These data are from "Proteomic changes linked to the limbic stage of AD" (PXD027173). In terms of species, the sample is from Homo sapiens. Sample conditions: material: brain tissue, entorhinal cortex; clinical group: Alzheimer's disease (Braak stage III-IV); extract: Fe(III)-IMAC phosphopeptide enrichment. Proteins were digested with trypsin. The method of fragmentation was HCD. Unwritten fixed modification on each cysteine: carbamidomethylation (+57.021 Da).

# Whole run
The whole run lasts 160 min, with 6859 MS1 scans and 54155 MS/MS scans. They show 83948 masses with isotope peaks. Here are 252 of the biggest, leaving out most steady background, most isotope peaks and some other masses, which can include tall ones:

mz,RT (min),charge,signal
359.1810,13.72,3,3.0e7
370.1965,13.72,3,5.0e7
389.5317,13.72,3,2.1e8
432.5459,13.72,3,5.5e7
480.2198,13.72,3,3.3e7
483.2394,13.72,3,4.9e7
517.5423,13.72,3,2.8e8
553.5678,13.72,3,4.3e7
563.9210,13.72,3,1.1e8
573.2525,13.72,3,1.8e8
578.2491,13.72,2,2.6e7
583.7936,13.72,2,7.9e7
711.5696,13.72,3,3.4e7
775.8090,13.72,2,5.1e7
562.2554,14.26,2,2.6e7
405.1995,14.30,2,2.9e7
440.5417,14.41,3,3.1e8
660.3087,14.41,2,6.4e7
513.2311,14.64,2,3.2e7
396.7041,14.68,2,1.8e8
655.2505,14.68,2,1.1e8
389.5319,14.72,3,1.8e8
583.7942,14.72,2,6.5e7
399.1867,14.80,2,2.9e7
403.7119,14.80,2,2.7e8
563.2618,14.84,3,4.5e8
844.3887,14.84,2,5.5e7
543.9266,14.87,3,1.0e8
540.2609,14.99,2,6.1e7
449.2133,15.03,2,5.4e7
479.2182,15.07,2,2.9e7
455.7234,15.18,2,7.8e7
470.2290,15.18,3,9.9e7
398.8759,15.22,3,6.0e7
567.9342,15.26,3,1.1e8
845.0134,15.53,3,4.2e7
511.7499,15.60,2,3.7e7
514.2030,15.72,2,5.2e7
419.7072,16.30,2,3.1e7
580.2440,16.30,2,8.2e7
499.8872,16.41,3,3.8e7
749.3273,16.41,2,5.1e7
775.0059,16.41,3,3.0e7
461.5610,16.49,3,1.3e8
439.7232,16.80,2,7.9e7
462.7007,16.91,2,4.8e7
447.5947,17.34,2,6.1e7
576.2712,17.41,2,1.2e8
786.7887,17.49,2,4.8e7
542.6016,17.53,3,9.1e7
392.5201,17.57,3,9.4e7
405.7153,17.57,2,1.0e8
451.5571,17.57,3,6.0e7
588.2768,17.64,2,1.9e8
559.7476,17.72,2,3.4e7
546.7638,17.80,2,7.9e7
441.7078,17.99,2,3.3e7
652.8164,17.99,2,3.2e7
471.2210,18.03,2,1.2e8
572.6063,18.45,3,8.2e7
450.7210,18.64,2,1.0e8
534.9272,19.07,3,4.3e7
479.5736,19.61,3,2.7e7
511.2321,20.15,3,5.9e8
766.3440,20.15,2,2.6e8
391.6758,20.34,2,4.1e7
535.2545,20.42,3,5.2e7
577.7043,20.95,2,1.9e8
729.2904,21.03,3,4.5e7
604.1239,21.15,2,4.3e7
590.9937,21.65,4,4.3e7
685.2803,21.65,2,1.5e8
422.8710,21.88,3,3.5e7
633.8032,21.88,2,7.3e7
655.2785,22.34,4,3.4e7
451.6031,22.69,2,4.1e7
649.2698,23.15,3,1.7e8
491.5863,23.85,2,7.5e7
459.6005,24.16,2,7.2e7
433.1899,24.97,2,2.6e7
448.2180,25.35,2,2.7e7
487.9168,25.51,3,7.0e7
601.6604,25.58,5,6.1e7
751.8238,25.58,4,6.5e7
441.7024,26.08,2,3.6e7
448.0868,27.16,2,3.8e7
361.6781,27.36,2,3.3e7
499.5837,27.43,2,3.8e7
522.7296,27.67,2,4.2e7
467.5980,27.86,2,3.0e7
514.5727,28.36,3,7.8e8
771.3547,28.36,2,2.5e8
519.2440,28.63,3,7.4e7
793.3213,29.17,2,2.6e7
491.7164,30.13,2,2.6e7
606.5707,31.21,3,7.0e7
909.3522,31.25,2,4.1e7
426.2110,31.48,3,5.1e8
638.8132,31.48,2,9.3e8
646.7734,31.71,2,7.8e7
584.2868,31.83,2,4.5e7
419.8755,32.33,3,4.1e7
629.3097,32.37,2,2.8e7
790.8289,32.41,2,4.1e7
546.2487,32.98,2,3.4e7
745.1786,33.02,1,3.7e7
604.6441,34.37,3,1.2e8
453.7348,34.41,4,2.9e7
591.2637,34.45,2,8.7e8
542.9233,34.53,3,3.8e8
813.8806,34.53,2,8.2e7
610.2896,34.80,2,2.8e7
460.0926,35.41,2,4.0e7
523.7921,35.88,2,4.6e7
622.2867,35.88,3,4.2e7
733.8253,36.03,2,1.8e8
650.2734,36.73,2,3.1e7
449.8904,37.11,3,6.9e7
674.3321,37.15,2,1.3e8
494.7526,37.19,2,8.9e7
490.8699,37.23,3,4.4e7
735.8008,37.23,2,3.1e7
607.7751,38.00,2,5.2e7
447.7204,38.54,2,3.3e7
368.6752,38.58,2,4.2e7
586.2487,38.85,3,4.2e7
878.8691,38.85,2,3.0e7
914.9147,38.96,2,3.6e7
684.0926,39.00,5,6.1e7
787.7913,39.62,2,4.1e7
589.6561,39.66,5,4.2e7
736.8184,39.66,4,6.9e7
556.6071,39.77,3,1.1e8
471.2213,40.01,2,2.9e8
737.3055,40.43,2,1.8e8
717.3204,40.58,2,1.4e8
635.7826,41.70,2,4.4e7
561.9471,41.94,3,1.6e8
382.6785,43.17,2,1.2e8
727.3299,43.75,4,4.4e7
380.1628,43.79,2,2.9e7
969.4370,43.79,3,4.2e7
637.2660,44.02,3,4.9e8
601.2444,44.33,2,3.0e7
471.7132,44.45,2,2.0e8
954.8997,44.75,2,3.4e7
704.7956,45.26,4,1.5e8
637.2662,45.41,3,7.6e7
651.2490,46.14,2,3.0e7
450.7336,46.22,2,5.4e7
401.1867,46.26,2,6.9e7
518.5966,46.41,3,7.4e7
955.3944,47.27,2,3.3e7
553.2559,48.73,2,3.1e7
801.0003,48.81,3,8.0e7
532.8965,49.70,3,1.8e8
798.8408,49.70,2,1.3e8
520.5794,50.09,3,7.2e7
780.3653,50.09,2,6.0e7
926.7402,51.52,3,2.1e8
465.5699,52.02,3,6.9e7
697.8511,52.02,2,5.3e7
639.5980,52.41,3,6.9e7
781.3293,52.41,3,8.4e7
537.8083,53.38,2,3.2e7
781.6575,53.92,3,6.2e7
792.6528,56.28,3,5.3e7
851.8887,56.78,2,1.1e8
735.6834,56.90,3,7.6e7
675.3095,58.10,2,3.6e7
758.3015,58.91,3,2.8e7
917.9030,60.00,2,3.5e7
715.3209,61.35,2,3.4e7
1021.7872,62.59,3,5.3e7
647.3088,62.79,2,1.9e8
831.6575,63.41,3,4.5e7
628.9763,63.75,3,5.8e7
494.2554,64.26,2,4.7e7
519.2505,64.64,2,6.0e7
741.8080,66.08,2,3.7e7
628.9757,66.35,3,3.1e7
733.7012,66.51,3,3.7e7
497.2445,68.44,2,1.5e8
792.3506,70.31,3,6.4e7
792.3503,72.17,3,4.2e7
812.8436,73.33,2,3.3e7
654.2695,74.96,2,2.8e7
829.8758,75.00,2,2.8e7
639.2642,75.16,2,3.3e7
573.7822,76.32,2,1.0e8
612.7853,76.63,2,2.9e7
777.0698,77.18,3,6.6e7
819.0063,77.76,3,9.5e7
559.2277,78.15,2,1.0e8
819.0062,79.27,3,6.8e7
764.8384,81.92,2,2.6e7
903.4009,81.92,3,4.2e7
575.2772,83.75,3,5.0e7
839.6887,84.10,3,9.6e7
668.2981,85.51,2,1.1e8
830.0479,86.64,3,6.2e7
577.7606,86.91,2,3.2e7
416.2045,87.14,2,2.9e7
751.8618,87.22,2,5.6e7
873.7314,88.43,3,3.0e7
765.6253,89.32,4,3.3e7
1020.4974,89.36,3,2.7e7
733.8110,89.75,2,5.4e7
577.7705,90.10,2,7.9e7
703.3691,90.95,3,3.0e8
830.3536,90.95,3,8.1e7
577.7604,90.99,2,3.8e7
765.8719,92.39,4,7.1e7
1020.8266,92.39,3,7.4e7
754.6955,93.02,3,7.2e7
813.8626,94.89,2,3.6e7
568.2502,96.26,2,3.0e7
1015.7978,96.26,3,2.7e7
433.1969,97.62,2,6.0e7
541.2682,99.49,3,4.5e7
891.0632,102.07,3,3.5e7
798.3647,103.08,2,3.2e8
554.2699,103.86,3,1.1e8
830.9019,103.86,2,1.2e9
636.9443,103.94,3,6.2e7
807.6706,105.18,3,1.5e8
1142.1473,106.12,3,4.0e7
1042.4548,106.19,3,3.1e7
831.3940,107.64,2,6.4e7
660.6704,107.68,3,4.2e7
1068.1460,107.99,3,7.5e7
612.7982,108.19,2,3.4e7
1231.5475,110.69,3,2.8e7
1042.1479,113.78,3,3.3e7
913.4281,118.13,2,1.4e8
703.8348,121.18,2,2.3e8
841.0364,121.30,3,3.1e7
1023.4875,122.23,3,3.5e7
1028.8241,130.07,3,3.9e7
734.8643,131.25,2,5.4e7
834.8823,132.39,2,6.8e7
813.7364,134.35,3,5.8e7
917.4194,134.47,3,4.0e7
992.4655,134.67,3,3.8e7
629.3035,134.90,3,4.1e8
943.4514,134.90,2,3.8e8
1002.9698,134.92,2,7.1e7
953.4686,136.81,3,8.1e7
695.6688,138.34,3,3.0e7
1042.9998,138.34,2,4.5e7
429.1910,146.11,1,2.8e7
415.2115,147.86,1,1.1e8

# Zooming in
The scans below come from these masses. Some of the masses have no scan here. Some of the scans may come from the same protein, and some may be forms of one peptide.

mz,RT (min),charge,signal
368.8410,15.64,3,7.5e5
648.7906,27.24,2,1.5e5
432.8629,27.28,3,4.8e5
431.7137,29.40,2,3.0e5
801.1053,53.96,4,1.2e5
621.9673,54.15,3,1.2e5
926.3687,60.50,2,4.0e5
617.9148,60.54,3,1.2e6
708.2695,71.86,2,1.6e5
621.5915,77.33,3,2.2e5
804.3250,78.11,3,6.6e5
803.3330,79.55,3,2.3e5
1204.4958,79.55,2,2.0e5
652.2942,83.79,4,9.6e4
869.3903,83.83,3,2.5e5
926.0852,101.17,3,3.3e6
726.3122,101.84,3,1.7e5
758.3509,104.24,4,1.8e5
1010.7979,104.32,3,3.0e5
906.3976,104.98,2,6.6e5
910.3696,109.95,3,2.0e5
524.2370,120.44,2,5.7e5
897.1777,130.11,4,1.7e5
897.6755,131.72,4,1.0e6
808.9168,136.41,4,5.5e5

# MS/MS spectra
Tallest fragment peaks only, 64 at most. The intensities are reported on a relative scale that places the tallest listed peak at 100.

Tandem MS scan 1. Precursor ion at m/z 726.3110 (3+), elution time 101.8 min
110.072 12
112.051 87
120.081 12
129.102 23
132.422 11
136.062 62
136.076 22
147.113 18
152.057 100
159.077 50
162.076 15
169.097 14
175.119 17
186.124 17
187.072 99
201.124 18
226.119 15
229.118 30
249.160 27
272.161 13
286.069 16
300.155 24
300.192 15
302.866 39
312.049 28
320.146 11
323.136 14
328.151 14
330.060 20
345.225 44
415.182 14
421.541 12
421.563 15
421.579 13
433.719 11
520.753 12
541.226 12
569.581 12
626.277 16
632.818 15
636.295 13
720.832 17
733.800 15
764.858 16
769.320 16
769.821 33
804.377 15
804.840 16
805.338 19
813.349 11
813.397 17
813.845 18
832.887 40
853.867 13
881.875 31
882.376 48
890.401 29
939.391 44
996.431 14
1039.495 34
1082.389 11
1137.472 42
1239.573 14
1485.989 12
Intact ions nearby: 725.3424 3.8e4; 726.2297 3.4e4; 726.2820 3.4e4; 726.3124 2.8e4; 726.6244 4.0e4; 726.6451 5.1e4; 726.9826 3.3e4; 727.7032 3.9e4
Interpreted peaks: y1 (175.119) | y3 (345.225) | y9 (1137.472) | y12^2+ (733.800) | y13^2+ (769.320) | y14^2+ (804.840) | y16^2+ (881.875) | y17^2+ (939.391) | b2 (187.072) | b3 (300.155) | b4 (415.182) | y7-98 (813.397) | y9-98 (1039.495) | y11-98 (1239.573) | y15-98^2+ (804.377) | y16-98^2+ (832.887) | y17-98^2+ (890.401) | a2 (159.077) | a3 (272.161) | GPA internal (226.119) | H immonium (110.072) | F immonium (120.081) | y14^2+ 13C (805.338) | y16^2+ 13C (882.376)
Ranking:
1. DALDGPAAEAEPEHS(+79.97)FDGLR 99%
From: Plectin (PLEC, Q15149)

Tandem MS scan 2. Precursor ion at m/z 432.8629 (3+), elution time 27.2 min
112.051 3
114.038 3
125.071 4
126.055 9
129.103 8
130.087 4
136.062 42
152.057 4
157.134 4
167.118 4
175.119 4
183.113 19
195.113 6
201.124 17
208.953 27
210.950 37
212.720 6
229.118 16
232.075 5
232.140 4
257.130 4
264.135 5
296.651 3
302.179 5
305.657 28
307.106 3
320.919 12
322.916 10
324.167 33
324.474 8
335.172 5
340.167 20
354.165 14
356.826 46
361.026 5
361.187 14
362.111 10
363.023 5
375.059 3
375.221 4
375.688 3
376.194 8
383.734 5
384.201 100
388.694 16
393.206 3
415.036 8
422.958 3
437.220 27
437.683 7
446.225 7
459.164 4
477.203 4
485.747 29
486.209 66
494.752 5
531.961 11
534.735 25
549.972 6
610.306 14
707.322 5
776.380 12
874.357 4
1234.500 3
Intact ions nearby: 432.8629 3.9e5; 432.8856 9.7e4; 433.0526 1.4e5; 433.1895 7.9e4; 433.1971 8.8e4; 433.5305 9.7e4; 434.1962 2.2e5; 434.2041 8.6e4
Interpreted peaks: y1 (175.119) | y3 (376.194) | y4^2+ (257.130) | y5 (610.306) | y5^2+ (305.657) | y7 (874.357) | y7^2+ (437.683) | y8^2+ (486.209) | y8^3+ (324.474) | y9^2+ (534.735) | y9^3+ (356.826) | b2 (229.118) | y5-18^2+ (296.651) | y6-98^2+ (340.167) | y7-98 (776.380) | y7-98^2+ (388.694) | y8-98^2+ (437.220) | y8-18^2+ (477.203) | y9-98^2+ (485.747) | a2 (201.124) | PPS(+79.97) internal (362.111) | PPPS(+79.97) internal (459.164)
Ranking:
1. LDPPPS(+79.97)PHSNR 99%
From: Arf-GAP with GTPase, ANK repeat and PH domain-containing protein 3 (AGAP3, Q96P47)

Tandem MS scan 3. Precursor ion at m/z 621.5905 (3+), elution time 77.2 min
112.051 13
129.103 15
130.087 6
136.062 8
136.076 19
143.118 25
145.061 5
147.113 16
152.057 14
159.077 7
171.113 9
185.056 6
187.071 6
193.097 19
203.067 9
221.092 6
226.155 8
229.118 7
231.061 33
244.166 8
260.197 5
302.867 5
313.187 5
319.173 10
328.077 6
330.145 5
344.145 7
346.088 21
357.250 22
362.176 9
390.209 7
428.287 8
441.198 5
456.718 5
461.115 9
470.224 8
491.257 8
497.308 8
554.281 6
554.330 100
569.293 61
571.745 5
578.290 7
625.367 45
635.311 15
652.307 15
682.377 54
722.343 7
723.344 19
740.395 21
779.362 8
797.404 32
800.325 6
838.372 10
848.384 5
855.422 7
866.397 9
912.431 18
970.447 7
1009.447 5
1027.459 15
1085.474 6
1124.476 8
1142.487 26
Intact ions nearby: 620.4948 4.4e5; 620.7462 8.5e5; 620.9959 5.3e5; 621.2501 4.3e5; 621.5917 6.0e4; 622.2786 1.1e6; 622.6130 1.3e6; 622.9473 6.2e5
Interpreted peaks: y3 (319.173) | y4 (390.209) | y5 (491.257) | y6 (578.290) | y7 (635.311) | y8 (722.343) | y9 (779.362) | y10 (866.397) | b2 (221.092) | y10-18 (848.384) | b7-98 (800.325) | a2 (193.097) | Y immonium (136.076)
Ranking:
1. GYYS(+79.97)PYSVSGSGSTAGSR 70%
2. GYYSPYS(+79.97)VSGSGSTAGSR 15%
3. none of these 15%
Positional isomers that this scan does not fully resolve.
From: Plectin (PLEC, Q15149)

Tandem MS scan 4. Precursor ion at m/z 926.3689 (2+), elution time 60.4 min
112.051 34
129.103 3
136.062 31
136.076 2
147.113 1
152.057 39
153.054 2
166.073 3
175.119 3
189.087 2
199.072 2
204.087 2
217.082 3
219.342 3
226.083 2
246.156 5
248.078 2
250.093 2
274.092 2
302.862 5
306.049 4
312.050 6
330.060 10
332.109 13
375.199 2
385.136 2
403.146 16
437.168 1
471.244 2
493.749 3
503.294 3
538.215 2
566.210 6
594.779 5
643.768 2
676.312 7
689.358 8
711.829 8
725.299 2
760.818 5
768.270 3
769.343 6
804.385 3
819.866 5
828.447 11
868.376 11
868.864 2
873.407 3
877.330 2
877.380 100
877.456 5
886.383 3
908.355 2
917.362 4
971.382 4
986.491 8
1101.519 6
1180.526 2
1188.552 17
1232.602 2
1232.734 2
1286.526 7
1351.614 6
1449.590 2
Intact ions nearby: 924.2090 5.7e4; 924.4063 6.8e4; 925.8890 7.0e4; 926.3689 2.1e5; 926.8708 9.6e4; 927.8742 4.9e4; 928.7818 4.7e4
Interpreted peaks: y1 (175.119) | y2 (246.156) | y3 (375.199) | y4 (503.294) | y6 (689.358) | y7 (804.385) | y8 (971.382) | y11 (1286.526) | y11^2+ (643.768) | y12 (1449.590) | y12^2+ (725.299) | y13^2+ (760.818) | b2 (217.082) | b3 (332.109) | b4 (403.146) | b5 (566.210) | b7 (768.270) | y8-98 (873.407) | y9-98 (986.491) | y9-98^2+ (493.749) | y10-98 (1101.519) | y11-98 (1188.552) | y11-98^2+ (594.779) | y12-98 (1351.614) | y12-98^2+ (676.312) | y13-98^2+ (711.829) | y14-98^2+ (769.343) | y15-98^2+ (819.866) | b2-18 (199.072) | b4-18 (385.136) | a2 (189.087) | a5 (538.215) | prec-98^2+ (877.380) | prec-18^2+ (917.362) | DAYS internal (437.168) | Y immonium (136.076)
Ranking:
1. DTDAYSDLS(+79.97)DGEKEAR 99%
From: Protein FAM131B (FAM131B, Q86XD5)

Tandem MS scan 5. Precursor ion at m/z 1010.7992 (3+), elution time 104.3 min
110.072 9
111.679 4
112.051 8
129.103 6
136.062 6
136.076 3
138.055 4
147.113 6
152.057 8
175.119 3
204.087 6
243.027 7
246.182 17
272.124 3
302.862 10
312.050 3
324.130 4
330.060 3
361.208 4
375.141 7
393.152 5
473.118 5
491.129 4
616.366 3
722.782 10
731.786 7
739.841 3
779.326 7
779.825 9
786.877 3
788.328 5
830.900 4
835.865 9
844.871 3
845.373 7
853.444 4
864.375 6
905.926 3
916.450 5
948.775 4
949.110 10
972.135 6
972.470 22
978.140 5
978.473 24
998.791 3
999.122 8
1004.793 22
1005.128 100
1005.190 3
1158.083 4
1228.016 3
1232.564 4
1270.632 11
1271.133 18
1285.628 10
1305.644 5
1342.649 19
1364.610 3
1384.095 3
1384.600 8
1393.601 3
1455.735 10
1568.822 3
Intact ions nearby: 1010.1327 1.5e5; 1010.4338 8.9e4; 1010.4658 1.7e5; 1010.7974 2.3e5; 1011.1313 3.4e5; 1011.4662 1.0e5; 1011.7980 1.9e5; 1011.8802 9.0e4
Interpreted peaks: y1 (147.113) | y2 (246.182) | y3 (361.208) | y6 (616.366) | y12 (1285.628) | y13 (1342.649) | y14 (1455.735) | y15 (1568.822) | y16^2+ (853.444) | y24^2+ (1270.632) | y26^3+ (948.775) | b3 (324.130) | b4 (491.129) | b13^2+ (731.786) | b14^2+ (788.328) | b15^2+ (844.871) | y1-18 (129.103) | b4-98 (393.152) | b4-18 (473.118) | b13-18^2+ (722.782) | b14-18^2+ (779.326) | b15-18^2+ (835.865) | b16-18^2+ (864.375) | b23-17^2+ (1228.016) | b26-18^2+ (1384.095) | b26-17^2+ (1384.600) | prec-98^3+ (978.140) | prec-18^3+ (1004.793) | prec-17^3+ (1005.128) | H immonium (110.072) | Y immonium (136.076) | b14-18^2+ 13C (779.825) | y26^3+ 13C (949.110) | y24^2+ 13C (1271.133)
Ranking:
1. EGHS(+79.97)PEGSTVTYHLLGPQEEGEGVVDVK 90%
From: Peroxisomal membrane protein PEX14 (PEX14, O75381)

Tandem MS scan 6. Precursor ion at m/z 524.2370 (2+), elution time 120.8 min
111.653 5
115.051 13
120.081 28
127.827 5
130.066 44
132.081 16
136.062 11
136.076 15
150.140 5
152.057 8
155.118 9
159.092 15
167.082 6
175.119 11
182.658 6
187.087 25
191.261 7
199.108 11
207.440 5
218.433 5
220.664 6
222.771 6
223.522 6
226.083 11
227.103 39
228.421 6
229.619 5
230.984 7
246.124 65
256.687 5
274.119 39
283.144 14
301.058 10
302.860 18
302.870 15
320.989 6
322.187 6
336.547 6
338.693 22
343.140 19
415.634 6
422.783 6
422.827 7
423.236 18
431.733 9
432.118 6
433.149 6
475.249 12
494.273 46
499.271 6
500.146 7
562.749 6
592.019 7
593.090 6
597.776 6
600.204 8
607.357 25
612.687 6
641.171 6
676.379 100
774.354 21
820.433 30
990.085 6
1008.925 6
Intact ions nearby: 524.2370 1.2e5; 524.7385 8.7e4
Interpreted peaks: y1 (175.119) | y2 (322.187) | y3 (423.236) | y4 (494.273) | y5 (607.357) | y6 (774.354) | b2 (274.119) | y6-98 (676.379) | y6-98^2+ (338.693) | y7-98^2+ (431.733) | b3-98 (343.140) | a2 (246.124) | prec-98^2+ (475.249) | F immonium (120.081) | W immonium (159.092)
Ranking:
1. SWS(+79.97)LATFR 99%
From: Plectin (PLEC, Q15149)

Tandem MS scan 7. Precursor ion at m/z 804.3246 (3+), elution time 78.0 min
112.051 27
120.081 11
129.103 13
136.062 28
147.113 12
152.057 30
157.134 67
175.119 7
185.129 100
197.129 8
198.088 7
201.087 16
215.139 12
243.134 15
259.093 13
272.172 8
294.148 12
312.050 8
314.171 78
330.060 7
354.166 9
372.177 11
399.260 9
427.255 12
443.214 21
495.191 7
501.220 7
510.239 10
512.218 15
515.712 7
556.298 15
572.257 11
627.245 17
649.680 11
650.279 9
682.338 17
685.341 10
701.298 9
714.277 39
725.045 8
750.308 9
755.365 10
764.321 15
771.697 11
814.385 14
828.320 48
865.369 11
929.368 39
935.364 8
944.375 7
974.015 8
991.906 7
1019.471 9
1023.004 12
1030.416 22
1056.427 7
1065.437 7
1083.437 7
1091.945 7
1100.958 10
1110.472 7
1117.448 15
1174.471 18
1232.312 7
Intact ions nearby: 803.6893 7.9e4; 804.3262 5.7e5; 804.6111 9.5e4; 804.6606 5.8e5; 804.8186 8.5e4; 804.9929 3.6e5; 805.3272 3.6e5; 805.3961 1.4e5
Interpreted peaks: none
Ranking: no reliable match

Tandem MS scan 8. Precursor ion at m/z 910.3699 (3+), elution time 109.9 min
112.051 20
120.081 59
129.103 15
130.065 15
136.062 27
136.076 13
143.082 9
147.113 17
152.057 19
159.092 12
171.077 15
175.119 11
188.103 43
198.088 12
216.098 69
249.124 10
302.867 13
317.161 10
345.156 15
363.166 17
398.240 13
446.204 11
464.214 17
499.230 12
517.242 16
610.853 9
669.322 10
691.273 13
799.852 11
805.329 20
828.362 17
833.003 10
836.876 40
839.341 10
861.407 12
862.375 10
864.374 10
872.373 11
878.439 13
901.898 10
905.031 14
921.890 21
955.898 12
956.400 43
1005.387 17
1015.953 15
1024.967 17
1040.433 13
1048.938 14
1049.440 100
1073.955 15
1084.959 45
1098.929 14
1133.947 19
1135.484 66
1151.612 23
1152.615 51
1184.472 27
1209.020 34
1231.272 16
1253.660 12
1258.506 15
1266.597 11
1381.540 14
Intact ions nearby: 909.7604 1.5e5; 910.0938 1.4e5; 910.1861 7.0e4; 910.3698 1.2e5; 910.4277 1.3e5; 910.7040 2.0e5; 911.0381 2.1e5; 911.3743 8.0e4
Interpreted peaks: y1 (147.113) | y7 (861.407) | y10 (1266.597) | y13^2+ (839.341) | b2 (216.098) | b3 (363.166) | b4 (464.214) | y1-18 (129.103) | y16-98^2+ (955.898) | y17-98^2+ (1048.938) | b2-18 (198.088) | b3-18 (345.156) | b4-18 (446.204) | b5-18 (517.242) | a2 (188.103) | F immonium (120.081) | Y immonium (136.076) | W immonium (159.092)
Ranking:
1. NTFTAWSDEES(+79.97)DYEIDDRDVNK 80%
2. NTFTAWS(+79.97)DEESDYEIDDRDVNK 10%
Positional isomers that this scan does not fully resolve.
From: La-related protein 1 (LARP1, Q6PKG0)

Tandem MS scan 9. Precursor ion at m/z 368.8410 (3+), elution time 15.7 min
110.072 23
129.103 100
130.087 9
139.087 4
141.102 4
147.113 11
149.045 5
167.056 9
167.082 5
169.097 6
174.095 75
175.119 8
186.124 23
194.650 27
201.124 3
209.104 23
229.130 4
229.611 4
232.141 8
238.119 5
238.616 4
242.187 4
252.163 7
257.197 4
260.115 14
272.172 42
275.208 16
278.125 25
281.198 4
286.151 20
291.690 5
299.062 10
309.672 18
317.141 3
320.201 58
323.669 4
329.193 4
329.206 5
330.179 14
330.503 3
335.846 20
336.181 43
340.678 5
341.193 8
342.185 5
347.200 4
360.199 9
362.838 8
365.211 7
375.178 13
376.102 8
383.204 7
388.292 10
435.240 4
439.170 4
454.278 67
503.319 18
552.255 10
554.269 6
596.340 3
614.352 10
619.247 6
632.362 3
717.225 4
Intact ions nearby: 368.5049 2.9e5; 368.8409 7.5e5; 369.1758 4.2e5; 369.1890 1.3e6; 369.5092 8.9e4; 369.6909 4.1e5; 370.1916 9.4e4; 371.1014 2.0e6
Interpreted peaks: y1 (147.113) | y2 (275.208) | y3 (388.292) | y3^2+ (194.650) | y4 (503.319) | y4^2+ (252.163) | y5 (632.362) | y6^2+ (365.211) | b2 (209.104) | b3 (376.102) | b6 (717.225) | y1-18 (129.103) | y1-17 (130.087) | y2-18 (257.197) | y5-18 (614.352) | y8-98^2+ (435.240) | b3-98 (278.125) | b4-98 (375.178) | b6-98 (619.247) | prec-98^3+ (336.181) | prec-18^3+ (362.838) | H immonium (110.072)
Ranking:
1. HAS(+79.97)PEDIKK 99%
From: DnaJ homolog subfamily B member 6 (DNAJB6, O75190)

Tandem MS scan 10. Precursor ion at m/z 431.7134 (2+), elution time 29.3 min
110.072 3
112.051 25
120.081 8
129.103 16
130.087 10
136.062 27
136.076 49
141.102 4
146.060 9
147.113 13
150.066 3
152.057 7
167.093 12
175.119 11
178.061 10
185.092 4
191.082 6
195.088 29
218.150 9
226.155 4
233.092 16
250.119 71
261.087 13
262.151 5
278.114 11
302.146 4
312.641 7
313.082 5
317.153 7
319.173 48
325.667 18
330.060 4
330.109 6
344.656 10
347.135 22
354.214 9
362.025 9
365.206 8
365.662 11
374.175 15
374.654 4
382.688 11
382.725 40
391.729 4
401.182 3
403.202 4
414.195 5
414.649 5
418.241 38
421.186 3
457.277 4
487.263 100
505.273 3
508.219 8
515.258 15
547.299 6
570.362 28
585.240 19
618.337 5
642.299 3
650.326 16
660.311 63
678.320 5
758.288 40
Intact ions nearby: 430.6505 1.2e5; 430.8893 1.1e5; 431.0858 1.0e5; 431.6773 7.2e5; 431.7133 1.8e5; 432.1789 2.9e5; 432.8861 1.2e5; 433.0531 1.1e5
Interpreted peaks: y1 (147.113) | y2 (218.150) | y7^2+ (403.202) | b2 (195.088) | y1-18 (129.103) | y1-17 (130.087) | y5-98 (457.277) | y6-98 (570.362) | y6-18 (650.326) | y6-18^2+ (325.667) | y7-98^2+ (354.214) | b6-98 (547.299) | b7-98 (618.337) | a2 (167.093) | prec-98^2+ (382.725) | H immonium (110.072)
Ranking:
1. GHLS(+79.97)GLAK 99%
From: Plectin (PLEC, Q15149)

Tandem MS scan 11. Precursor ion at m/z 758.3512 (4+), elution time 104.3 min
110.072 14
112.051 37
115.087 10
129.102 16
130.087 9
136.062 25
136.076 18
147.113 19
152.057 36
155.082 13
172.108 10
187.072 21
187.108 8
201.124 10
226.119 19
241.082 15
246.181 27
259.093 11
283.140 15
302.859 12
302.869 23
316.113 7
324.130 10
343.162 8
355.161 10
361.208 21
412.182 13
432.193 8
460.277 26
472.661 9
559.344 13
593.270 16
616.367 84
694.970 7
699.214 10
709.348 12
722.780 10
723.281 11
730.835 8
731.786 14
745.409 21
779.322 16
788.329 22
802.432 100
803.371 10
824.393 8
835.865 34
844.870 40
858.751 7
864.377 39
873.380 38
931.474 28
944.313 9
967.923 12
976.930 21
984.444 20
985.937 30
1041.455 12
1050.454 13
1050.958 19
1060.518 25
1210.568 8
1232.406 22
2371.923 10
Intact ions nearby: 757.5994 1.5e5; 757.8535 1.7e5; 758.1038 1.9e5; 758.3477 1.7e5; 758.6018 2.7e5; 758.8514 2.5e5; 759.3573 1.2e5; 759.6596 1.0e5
Same neutral mass as scan 5, at another charge and at about the same time. The peaks in common include that scan's b3, b13^2+, b14^2+, b15^2+, y1, y2, y3 and y6.
Interpreted peaks: y1 (147.113) | y2 (246.181) | y3 (361.208) | y4 (460.277) | y5 (559.344) | y6 (616.367) | y7 (745.409) | y8 (802.432) | y9 (931.474) | y10 (1060.518) | b2 (187.072) | b3 (324.130) | b13^2+ (731.786) | b14^2+ (788.329) | b15^2+ (844.870) | b16^2+ (873.380) | b18^2+ (985.937) | b19^2+ (1050.454) | y1-18 (129.102) | y1-17 (130.087) | b6-18 (699.214) | b9-18 (944.313) | b9-18^2+ (472.661) | b13-18^2+ (722.780) | b14-18^2+ (779.322) | b15-18^2+ (835.865) | b16-98^2+ (824.393) | b16-18^2+ (864.377) | b18-18^2+ (976.930) | b19-18^2+ (1041.455) | GP internal (155.082) | TV internal (201.124) | PQ internal (226.119) | EE-18 internal (241.082) | EE internal (259.093) | GPQ internal (283.140) | EEG internal (316.113) | GEGV internal (343.162) | PQE internal (355.161) | GPQE internal (412.182) | H immonium (110.072) | Y immonium (136.076) | b13-18^2+ 13C (723.281) | b19^2+ 13C (1050.958)
Ranking:
1. EGHS(+79.97)PEGSTVTYHLLGPQEEGEGVVDVK 98%
From: Peroxisomal membrane protein PEX14 (PEX14, O75381)

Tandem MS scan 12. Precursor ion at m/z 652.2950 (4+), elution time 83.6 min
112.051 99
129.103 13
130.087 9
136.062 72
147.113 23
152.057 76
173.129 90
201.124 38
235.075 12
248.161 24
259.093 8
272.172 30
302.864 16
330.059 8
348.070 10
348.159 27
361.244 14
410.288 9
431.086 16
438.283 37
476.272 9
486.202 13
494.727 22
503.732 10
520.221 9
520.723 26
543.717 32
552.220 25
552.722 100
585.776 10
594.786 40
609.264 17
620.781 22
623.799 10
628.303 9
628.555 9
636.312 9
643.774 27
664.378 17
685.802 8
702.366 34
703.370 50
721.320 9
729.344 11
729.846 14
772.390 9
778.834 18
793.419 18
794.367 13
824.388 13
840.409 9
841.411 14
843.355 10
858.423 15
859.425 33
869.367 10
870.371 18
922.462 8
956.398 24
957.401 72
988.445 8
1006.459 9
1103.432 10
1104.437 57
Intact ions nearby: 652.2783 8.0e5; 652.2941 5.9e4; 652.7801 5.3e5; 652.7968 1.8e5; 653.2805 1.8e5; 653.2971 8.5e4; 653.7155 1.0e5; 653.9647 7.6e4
Interpreted peaks: y2 (272.172) | b4 (438.283) | b6 (664.378) | b7 (793.419) | b8 (922.462) | y11-98^2+ (636.312) | y13-98^2+ (729.344) | a4 (410.288) | y13-98^2+ 13C (729.846)
Ranking:
1. RPLAPEEEEDAGCRDLESLS(+79.97)PR 60%
2. RPLAPEEEEDAGCRDLES(+79.97)LSPR 30%
Positional isomers that this scan does not fully resolve.
From: Protein FAM131B (FAM131B, Q86XD5)

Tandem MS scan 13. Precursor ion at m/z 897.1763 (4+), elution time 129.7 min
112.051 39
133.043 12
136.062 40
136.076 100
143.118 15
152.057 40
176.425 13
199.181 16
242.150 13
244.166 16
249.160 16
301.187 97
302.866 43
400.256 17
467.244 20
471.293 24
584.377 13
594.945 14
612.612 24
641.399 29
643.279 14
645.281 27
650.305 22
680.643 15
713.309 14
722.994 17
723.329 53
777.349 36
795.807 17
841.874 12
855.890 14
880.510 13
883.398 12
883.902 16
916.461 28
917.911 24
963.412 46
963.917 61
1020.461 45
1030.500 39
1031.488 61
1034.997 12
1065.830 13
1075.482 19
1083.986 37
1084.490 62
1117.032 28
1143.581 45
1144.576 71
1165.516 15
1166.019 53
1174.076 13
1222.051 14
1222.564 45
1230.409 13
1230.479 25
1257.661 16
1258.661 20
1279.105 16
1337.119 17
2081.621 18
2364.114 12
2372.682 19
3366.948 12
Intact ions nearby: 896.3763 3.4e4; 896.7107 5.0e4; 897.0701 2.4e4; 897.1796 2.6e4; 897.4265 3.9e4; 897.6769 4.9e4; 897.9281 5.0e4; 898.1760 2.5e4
Interpreted peaks: y2 (244.166) | y3 (301.187) | y4 (400.256) | y5 (471.293) | y6 (584.377) | y7 (641.399) | y10 (1030.500) | y11 (1143.581) | b11^2+ (645.281) | b16^2+ (883.398) | b17^2+ (963.412) | b19^2+ (1083.986) | b19^3+ (722.994) | b20^2+ (1165.516) | b20^3+ (777.349) | b21^2+ (1222.051) | b7-98 (713.309) | b19-98^2+ (1034.997) | b19-17^2+ (1075.482) | GIA internal (242.150) | C(cam) immonium (133.043) | Y immonium (136.076) | b16^2+ 13C (883.902) | b17^2+ 13C (963.917) | b19^2+ 13C (1084.490)
Ranking:
1. DPDSSKT(+79.97)PPQRPPPQGCLQYILDCNGIAVGPK 45%
2. DPDS(+79.97)SKTPPQRPPPQGCLQYILDCNGIAVGPK 25%
3. DPDSS(+79.97)KTPPQRPPPQGCLQYILDCNGIAVGPK 20%
Positional isomers that this scan does not fully resolve.
From: Isoform IIb of Synapsin-2 (SYN2, Q92777-2)

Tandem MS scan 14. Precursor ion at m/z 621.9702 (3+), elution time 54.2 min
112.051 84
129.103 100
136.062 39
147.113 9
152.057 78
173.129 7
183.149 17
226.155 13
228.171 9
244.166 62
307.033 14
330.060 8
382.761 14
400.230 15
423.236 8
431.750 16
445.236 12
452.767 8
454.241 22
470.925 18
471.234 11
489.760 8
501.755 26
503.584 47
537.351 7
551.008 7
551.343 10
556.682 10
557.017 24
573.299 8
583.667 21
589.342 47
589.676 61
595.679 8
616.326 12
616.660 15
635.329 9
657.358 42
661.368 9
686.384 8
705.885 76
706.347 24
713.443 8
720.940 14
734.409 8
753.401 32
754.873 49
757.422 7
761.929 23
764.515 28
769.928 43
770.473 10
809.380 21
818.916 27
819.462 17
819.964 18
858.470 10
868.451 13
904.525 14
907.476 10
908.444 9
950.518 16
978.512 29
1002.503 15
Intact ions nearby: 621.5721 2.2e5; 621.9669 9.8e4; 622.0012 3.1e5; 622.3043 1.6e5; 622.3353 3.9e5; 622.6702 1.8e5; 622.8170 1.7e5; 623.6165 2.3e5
Interpreted peaks: y1 (147.113) | b8 (809.380) | b9 (908.444) | y1-18 (129.103) | y7-98 (686.384) | y8-98 (757.422) | y9-98 (858.470) | a3 (228.171)
Ranking:
1. AALAHSEEVTAS(+79.97)QVAATK 55%
2. AALAHSEEVTASQVAAT(+79.97)K 30%
3. AALAHSEEVT(+79.97)ASQVAATK 5%
Positional isomers that this scan does not fully resolve.
From: Plectin (PLEC, Q15149)

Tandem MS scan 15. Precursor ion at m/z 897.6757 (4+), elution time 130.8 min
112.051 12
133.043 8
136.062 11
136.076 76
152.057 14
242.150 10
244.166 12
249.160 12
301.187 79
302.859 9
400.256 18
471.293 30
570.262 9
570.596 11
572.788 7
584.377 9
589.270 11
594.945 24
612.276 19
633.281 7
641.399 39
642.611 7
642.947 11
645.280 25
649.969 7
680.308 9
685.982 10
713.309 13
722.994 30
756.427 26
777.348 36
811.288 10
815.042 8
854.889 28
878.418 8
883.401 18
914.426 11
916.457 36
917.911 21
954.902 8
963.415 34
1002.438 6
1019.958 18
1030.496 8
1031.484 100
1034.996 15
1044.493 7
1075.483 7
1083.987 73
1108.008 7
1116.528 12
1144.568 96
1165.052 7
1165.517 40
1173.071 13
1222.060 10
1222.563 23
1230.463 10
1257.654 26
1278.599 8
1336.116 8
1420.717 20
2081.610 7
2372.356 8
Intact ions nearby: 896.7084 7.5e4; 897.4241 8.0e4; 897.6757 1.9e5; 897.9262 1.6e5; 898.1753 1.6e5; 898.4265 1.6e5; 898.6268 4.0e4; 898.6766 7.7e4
Interpreted peaks: y2 (244.166) | y3 (301.187) | y4 (400.256) | y5 (471.293) | y6 (584.377) | y7 (641.399) | y8 (756.427) | y9 (916.457) | y10 (1031.484) | y11 (1144.568) | y11^2+ (572.788) | y12 (1257.654) | y13 (1420.717) | b7 (811.288) | b11^2+ (645.280) | b15^2+ (854.889) | b15^3+ (570.262) | b16^2+ (883.401) | b16^3+ (589.270) | b17^2+ (963.415) | b17^3+ (642.611) | b18^2+ (1019.958) | b18^3+ (680.308) | b19^2+ (1083.987) | b19^3+ (722.994) | b20^2+ (1165.517) | b20^3+ (777.348) | b21^2+ (1222.060) | b21^3+ (815.042) | b22^2+ (1278.599) | b23^2+ (1336.116) | b7-98 (713.309) | b17-98^2+ (914.426) | b17-17^2+ (954.902) | b19-98^2+ (1034.996) | b19-17^2+ (1075.483) | b20-98^2+ (1116.528) | b21-98^2+ (1173.071) | LQ internal (242.150) | C(cam) immonium (133.043) | Y immonium (136.076) | b15^3+ 13C (570.596) | b17^3+ 13C (642.947) | b21^2+ 13C (1222.563)
Ranking:
1. DPDSSKT(+79.97)PPQRPPPQGCLQYILDCN(+0.98)GIAVGPK at M+1 90%
From: Isoform IIb of Synapsin-2 (SYN2, Q92777-2)

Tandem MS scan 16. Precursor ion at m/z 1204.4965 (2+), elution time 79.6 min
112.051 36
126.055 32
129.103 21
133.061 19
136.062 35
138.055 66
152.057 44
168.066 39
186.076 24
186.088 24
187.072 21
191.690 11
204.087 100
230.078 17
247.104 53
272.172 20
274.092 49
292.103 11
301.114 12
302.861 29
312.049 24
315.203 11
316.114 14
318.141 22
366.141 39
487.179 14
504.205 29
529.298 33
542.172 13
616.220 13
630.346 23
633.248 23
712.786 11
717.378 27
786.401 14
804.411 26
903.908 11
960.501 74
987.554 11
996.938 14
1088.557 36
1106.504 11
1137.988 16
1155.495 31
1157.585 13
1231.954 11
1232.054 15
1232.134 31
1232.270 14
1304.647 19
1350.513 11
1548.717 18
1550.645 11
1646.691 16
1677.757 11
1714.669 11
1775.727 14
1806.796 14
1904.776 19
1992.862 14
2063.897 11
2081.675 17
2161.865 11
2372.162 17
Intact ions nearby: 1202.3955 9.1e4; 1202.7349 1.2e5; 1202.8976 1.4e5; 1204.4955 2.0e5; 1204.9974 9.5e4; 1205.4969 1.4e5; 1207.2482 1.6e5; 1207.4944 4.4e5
Interpreted peaks: y1 (133.061) | y2 (247.104) | y3 (318.141) | y5 (504.205) | y6 (633.248) | b3 (315.203) | b5 (529.298) | b6 (630.346) | b7 (717.378) | b8 (804.411) | b10 (960.501) | b11 (1088.557) | b15 (1646.691) | b16 (1775.727) | b17 (1904.776) | b20 (2161.865) | y2-17 (230.078) | y3-17 (301.114) | y5-17 (487.179) | y6-17 (616.220) | y12-98 (1350.513) | b8-18 (786.401) | b12-98 (1157.585) | b13-98 (1304.647) | b15-98 (1548.717) | b16-98 (1677.757) | b17-98 (1806.796) | b17-98^2+ (903.908) | b19-98 (1992.862) | b19-98^2+ (996.938) | b20-98 (2063.897) | prec-98^2+ (1155.495) | AN internal (186.088) | EG internal (187.072) | EEG internal (316.114)
Ranking:
1. KVSDVTSSGVQS(+79.97)FDEEEGEANN 99%
From: Protein FAM131B (FAM131B, Q86XD5)

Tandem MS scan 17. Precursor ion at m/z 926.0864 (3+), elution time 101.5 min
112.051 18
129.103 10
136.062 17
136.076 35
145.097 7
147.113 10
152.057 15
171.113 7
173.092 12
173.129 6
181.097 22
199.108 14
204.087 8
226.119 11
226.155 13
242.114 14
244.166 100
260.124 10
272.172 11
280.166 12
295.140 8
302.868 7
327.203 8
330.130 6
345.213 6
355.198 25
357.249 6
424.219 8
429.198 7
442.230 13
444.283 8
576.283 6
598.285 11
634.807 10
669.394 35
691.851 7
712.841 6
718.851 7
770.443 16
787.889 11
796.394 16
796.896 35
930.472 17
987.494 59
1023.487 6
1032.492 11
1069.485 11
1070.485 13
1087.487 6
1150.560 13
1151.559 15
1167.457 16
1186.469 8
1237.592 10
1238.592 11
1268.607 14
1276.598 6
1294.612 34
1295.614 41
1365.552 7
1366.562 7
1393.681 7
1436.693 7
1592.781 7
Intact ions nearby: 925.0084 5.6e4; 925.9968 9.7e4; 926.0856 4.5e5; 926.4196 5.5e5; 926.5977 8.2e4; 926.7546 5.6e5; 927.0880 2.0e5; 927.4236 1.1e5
Interpreted peaks: y1 (147.113) | y2 (244.166) | y3 (357.249) | y4 (444.283) | y6 (669.394) | y7 (770.443) | y8 (930.472) | y9 (987.494) | y10 (1150.560) | y11 (1237.592) | y12 (1294.612) | y13 (1393.681) | y15^2+ (796.394) | b2 (173.092) | b3 (260.124) | y1-18 (129.103) | y2-18 (226.155) | y12-18 (1276.598) | y20-17^2+ (1023.487) | b3-18 (242.114) | b4-18 (355.198) | b5-18 (442.230) | b12-98 (1087.487) | b12-18 (1167.457) | b14-18 (1365.552) | a2 (145.097) | TP-28 internal (171.113) | TP-18 internal (181.097) | TP internal (199.108) | PQ internal (226.119) | Y immonium (136.076) | y10 13C (1151.559) | y11 13C (1238.592) | y12 13C (1295.614) | b14-18 13C (1366.562)
Ranking:
1. TASISSS(+79.97)PSEGTPTVGSYGCTPQSLPK 65%
2. TASISSSPS(+79.97)EGTPTVGSYGCTPQSLPK 10%
3. TASISS(+79.97)SPSEGTPTVGSYGCTPQSLPK 10%
4. TASIS(+79.97)SSPSEGTPTVGSYGCTPQSLPK 5%
Positional isomers that this scan does not fully resolve.
From: La-related protein 1 (LARP1, Q6PKG0)

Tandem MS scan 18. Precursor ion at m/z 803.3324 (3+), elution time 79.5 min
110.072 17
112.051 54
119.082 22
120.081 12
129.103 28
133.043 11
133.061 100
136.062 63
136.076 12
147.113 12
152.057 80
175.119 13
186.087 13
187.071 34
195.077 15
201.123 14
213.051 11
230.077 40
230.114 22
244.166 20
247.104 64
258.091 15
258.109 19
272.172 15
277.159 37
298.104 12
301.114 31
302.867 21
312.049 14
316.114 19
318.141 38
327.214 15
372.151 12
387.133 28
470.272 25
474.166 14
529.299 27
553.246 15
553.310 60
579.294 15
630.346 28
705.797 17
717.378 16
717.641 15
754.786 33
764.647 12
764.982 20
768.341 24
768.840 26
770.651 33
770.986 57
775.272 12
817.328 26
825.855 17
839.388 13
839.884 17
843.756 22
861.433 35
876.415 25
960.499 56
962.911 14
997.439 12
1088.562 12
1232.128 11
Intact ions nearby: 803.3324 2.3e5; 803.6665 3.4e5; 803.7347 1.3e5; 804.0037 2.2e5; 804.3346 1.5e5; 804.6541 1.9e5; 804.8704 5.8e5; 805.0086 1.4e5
The same neutral mass as scan 16, in a different charge state and at about the same time. Recurring here: scan 16's b5, b6, b7, b10, b11, y1, y2 and y3.
Interpreted peaks: y1 (133.061) | y2 (247.104) | y3 (318.141) | b5 (529.299) | b6 (630.346) | b7 (717.378) | b9 (861.433) | b10 (960.499) | b11 (1088.562) | y2-17 (230.077) | y3-17 (301.114) | b12-98^2+ (579.294) | b16-98^2+ (839.388) | GEA internal (258.109) | EEG-18 internal (298.104) | EEG internal (316.114) | GEAN internal (372.151) | F immonium (120.081) | b16-98^2+ 13C (839.884)
Ranking:
1. KVSDVTSSGVQS(+79.97)FDEEEGEANN 99%
From: Protein FAM131B (FAM131B, Q86XD5)

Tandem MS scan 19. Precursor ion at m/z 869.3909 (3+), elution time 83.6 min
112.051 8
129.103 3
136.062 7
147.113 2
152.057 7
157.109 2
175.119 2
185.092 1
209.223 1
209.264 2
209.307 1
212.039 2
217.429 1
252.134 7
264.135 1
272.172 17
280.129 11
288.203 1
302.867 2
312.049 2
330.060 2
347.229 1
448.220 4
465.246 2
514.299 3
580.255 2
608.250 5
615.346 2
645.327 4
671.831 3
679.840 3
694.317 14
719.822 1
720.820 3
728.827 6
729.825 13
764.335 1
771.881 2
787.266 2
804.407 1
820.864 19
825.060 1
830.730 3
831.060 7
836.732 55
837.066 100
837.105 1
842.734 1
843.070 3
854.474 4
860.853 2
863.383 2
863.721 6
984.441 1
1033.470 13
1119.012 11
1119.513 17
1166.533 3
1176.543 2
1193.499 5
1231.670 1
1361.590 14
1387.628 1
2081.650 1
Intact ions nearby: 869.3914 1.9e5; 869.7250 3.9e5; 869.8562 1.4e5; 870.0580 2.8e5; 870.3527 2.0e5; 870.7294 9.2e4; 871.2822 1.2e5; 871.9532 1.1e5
Interpreted peaks: y1 (175.119) | y2 (272.172) | y12^2+ (720.820) | b10 (1166.533) | b15^2+ (863.383) | b17^2+ (984.441) | y1-18 (157.109) | y12-98^2+ (671.831) | y21-98^2+ (1176.543) | b20-98^2+ (1119.012) | prec-98^3+ (836.732) | prec-17^3+ (863.721) | prec-98^3+ 13C (837.066) | b20-98^2+ 13C (1119.513)
Ranking:
1. RPLAPEEEEDAGCRDLESLS(+79.97)PR 80%
2. RPLAPEEEEDAGCRDLES(+79.97)LSPR 10%
Positional isomers that this scan does not fully resolve.
From: Protein FAM131B (FAM131B, Q86XD5)

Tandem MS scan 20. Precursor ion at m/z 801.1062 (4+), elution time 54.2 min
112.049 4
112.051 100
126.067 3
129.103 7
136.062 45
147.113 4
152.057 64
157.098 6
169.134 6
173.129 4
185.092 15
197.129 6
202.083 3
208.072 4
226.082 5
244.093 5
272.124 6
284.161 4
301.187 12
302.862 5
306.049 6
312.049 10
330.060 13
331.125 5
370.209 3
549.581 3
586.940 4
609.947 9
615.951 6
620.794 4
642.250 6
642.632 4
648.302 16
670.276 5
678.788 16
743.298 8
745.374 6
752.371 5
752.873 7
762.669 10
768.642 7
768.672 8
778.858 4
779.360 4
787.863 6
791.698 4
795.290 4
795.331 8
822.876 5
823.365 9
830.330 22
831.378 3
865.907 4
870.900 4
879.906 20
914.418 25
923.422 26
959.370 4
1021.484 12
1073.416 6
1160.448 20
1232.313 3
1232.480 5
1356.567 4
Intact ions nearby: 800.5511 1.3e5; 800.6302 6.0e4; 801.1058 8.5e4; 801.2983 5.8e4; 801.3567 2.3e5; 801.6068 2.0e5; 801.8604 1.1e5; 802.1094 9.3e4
Interpreted peaks: y1 (147.113) | y3 (301.187) | y6 (642.250) | y7 (743.298) | y8 (830.330) | y9 (959.370) | y10 (1073.416) | y11 (1160.448) | y13 (1356.567) | y13^2+ (678.788) | b2 (185.092) | b3 (272.124) | b17^2+ (823.365) | b18^2+ (879.906) | b18^3+ (586.940) | b19^2+ (923.422) | b19^3+ (615.951) | b20^3+ (648.302) | b21^2+ (1021.484) | y1-18 (129.103) | y3-17 (284.161) | y4-98 (370.209) | y4-17^2+ (226.082) | y13-17^2+ (670.276) | b18-18^2+ (870.900) | b19-18^2+ (914.418) | a2 (157.098) | PV-28 internal (169.134) | PV internal (197.129) | SN internal (202.083) | NE internal (244.093) | SNE internal (331.125)
Ranking:
1. SPSPSSPAAVNHHSSSDISPVSNESTSSS(+79.97)PGK 75%
2. SPSPSSPAAVNHHSSSDISPVSNESTSS(+79.97)SPGK 5%
3. SPSPSSPAAVNHHSSSDISPVSNESTS(+79.97)SSPGK 5%
Positional isomers that this scan does not fully resolve.
From: Peroxisomal membrane protein PEX14 (PEX14, O75381)

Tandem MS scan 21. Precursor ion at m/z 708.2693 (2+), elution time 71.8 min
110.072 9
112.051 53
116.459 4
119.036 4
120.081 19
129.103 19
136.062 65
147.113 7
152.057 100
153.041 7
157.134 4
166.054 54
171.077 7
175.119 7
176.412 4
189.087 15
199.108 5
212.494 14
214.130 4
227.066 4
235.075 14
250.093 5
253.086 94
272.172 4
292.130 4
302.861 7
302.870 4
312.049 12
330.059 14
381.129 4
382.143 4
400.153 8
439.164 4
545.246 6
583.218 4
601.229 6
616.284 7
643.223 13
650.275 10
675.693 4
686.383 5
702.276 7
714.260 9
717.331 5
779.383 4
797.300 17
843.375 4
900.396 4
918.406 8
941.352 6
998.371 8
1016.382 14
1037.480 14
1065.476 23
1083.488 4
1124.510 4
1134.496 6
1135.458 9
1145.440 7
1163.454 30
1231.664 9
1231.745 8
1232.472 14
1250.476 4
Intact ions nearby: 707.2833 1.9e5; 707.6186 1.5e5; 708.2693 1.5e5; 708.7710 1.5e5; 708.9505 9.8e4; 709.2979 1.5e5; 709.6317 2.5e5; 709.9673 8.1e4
Interpreted peaks: y1 (166.054) | y2 (253.086) | y3 (400.153) | y6 (601.229) | y7 (702.276) | b2 (214.130) | b3 (381.129) | b5 (643.223) | b6 (714.260) | b10 (1016.382) | b11 (1163.454) | b12 (1250.476) | y2-64 (189.087) | y2-18 (235.075) | y3-18 (382.143) | y4-18 (439.164) | y6-18 (583.218) | b5-98 (545.246) | b6-98 (616.284) | b7-98 (717.331) | b7-18 (797.300) | b9-18 (941.352) | b10-98 (918.406) | b10-18 (998.371) | b11-98 (1065.476) | b11-18 (1145.440) | b12-18 (1232.472) | a11 (1135.458) | SGF internal (292.130) | F immonium (120.081)
Ranking:
1. RGS(+79.97)FDATGSGFSM(+15.99) 99%
From: Plectin (PLEC, Q15149)

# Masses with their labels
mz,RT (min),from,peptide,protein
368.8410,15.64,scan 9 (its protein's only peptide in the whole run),HAS(+79.97)PEDIKK,DNAJB6 (rests on one peptide)
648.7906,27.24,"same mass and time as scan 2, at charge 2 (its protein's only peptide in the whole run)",LDPPPS(+79.97)PHSNR,AGAP3 (rests on one peptide)
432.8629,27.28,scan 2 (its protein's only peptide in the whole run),LDPPPS(+79.97)PHSNR,AGAP3 (rests on one peptide)
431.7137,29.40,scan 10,GHLS(+79.97)GLAK,PLEC
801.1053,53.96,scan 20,SPSPSSPAAVNHHSSSDISPVSNESTSSS(+79.97)PGK (site uncertain),PEX14
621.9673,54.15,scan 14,AALAHSEEVTAS(+79.97)QVAATK (site uncertain),PLEC
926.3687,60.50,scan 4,DTDAYSDLS(+79.97)DGEKEAR,FAM131B
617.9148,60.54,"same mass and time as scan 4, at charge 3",DTDAYSDLS(+79.97)DGEKEAR,FAM131B
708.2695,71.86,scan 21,RGS(+79.97)FDATGSGFSM(+15.99),PLEC
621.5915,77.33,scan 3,GYYS(+79.97)PYSVSGSGSTAGSR (site uncertain),PLEC
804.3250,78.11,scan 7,no label,-
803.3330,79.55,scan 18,KVSDVTSSGVQS(+79.97)FDEEEGEANN,FAM131B
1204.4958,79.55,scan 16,KVSDVTSSGVQS(+79.97)FDEEEGEANN,FAM131B
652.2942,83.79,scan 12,RPLAPEEEEDAGCRDLESLS(+79.97)PR (site uncertain),FAM131B
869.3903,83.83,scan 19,RPLAPEEEEDAGCRDLESLS(+79.97)PR (site uncertain),FAM131B
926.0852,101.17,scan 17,TASISSS(+79.97)PSEGTPTVGSYGCTPQSLPK (site uncertain),LARP1
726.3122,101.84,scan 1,DALDGPAAEAEPEHS(+79.97)FDGLR,PLEC
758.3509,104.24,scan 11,EGHS(+79.97)PEGSTVTYHLLGPQEEGEGVVDVK,PEX14
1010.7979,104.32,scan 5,EGHS(+79.97)PEGSTVTYHLLGPQEEGEGVVDVK,PEX14
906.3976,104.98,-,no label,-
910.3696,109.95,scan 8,NTFTAWSDEES(+79.97)DYEIDDRDVNK (site uncertain),LARP1
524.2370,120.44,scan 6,SWS(+79.97)LATFR,PLEC
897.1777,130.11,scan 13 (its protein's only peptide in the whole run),DPDSSKT(+79.97)PPQRPPPQGCLQYILDCNGIAVGPK (site uncertain),SYN2 (rests on one peptide)
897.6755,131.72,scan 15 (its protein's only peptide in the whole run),DPDSSKT(+79.97)PPQRPPPQGCLQYILDCN(+0.98)GIAVGPK at M+1,SYN2 (rests on one peptide)
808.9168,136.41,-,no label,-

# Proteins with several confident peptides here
- Scans 1, 3, 6, 10, 14 and 21: 6 peptides of Plectin (PLEC, Q15149). These scans cover residues 916-923, 1045-1052, 2744-2761, 2768-2787, 4610-4627 and 4640-4652 of its 4684 residues.
- Scans 4, 12, 16, 18 and 19: 3 peptides of Protein FAM131B (FAM131B, Q86XD5). These scans cover residues 109-124, 278-299 and 311-332 of its 332 residues.
- Scans 5, 11 and 20: 2 peptides of Peroxisomal membrane protein PEX14 (PEX14, O75381). These scans cover residues 247-306 of its 377 residues.
- Scans 8 and 17: 2 peptides of La-related protein 1 (LARP1, Q6PKG0). These scans cover residues 621-642 and 845-871 of its 1096 residues.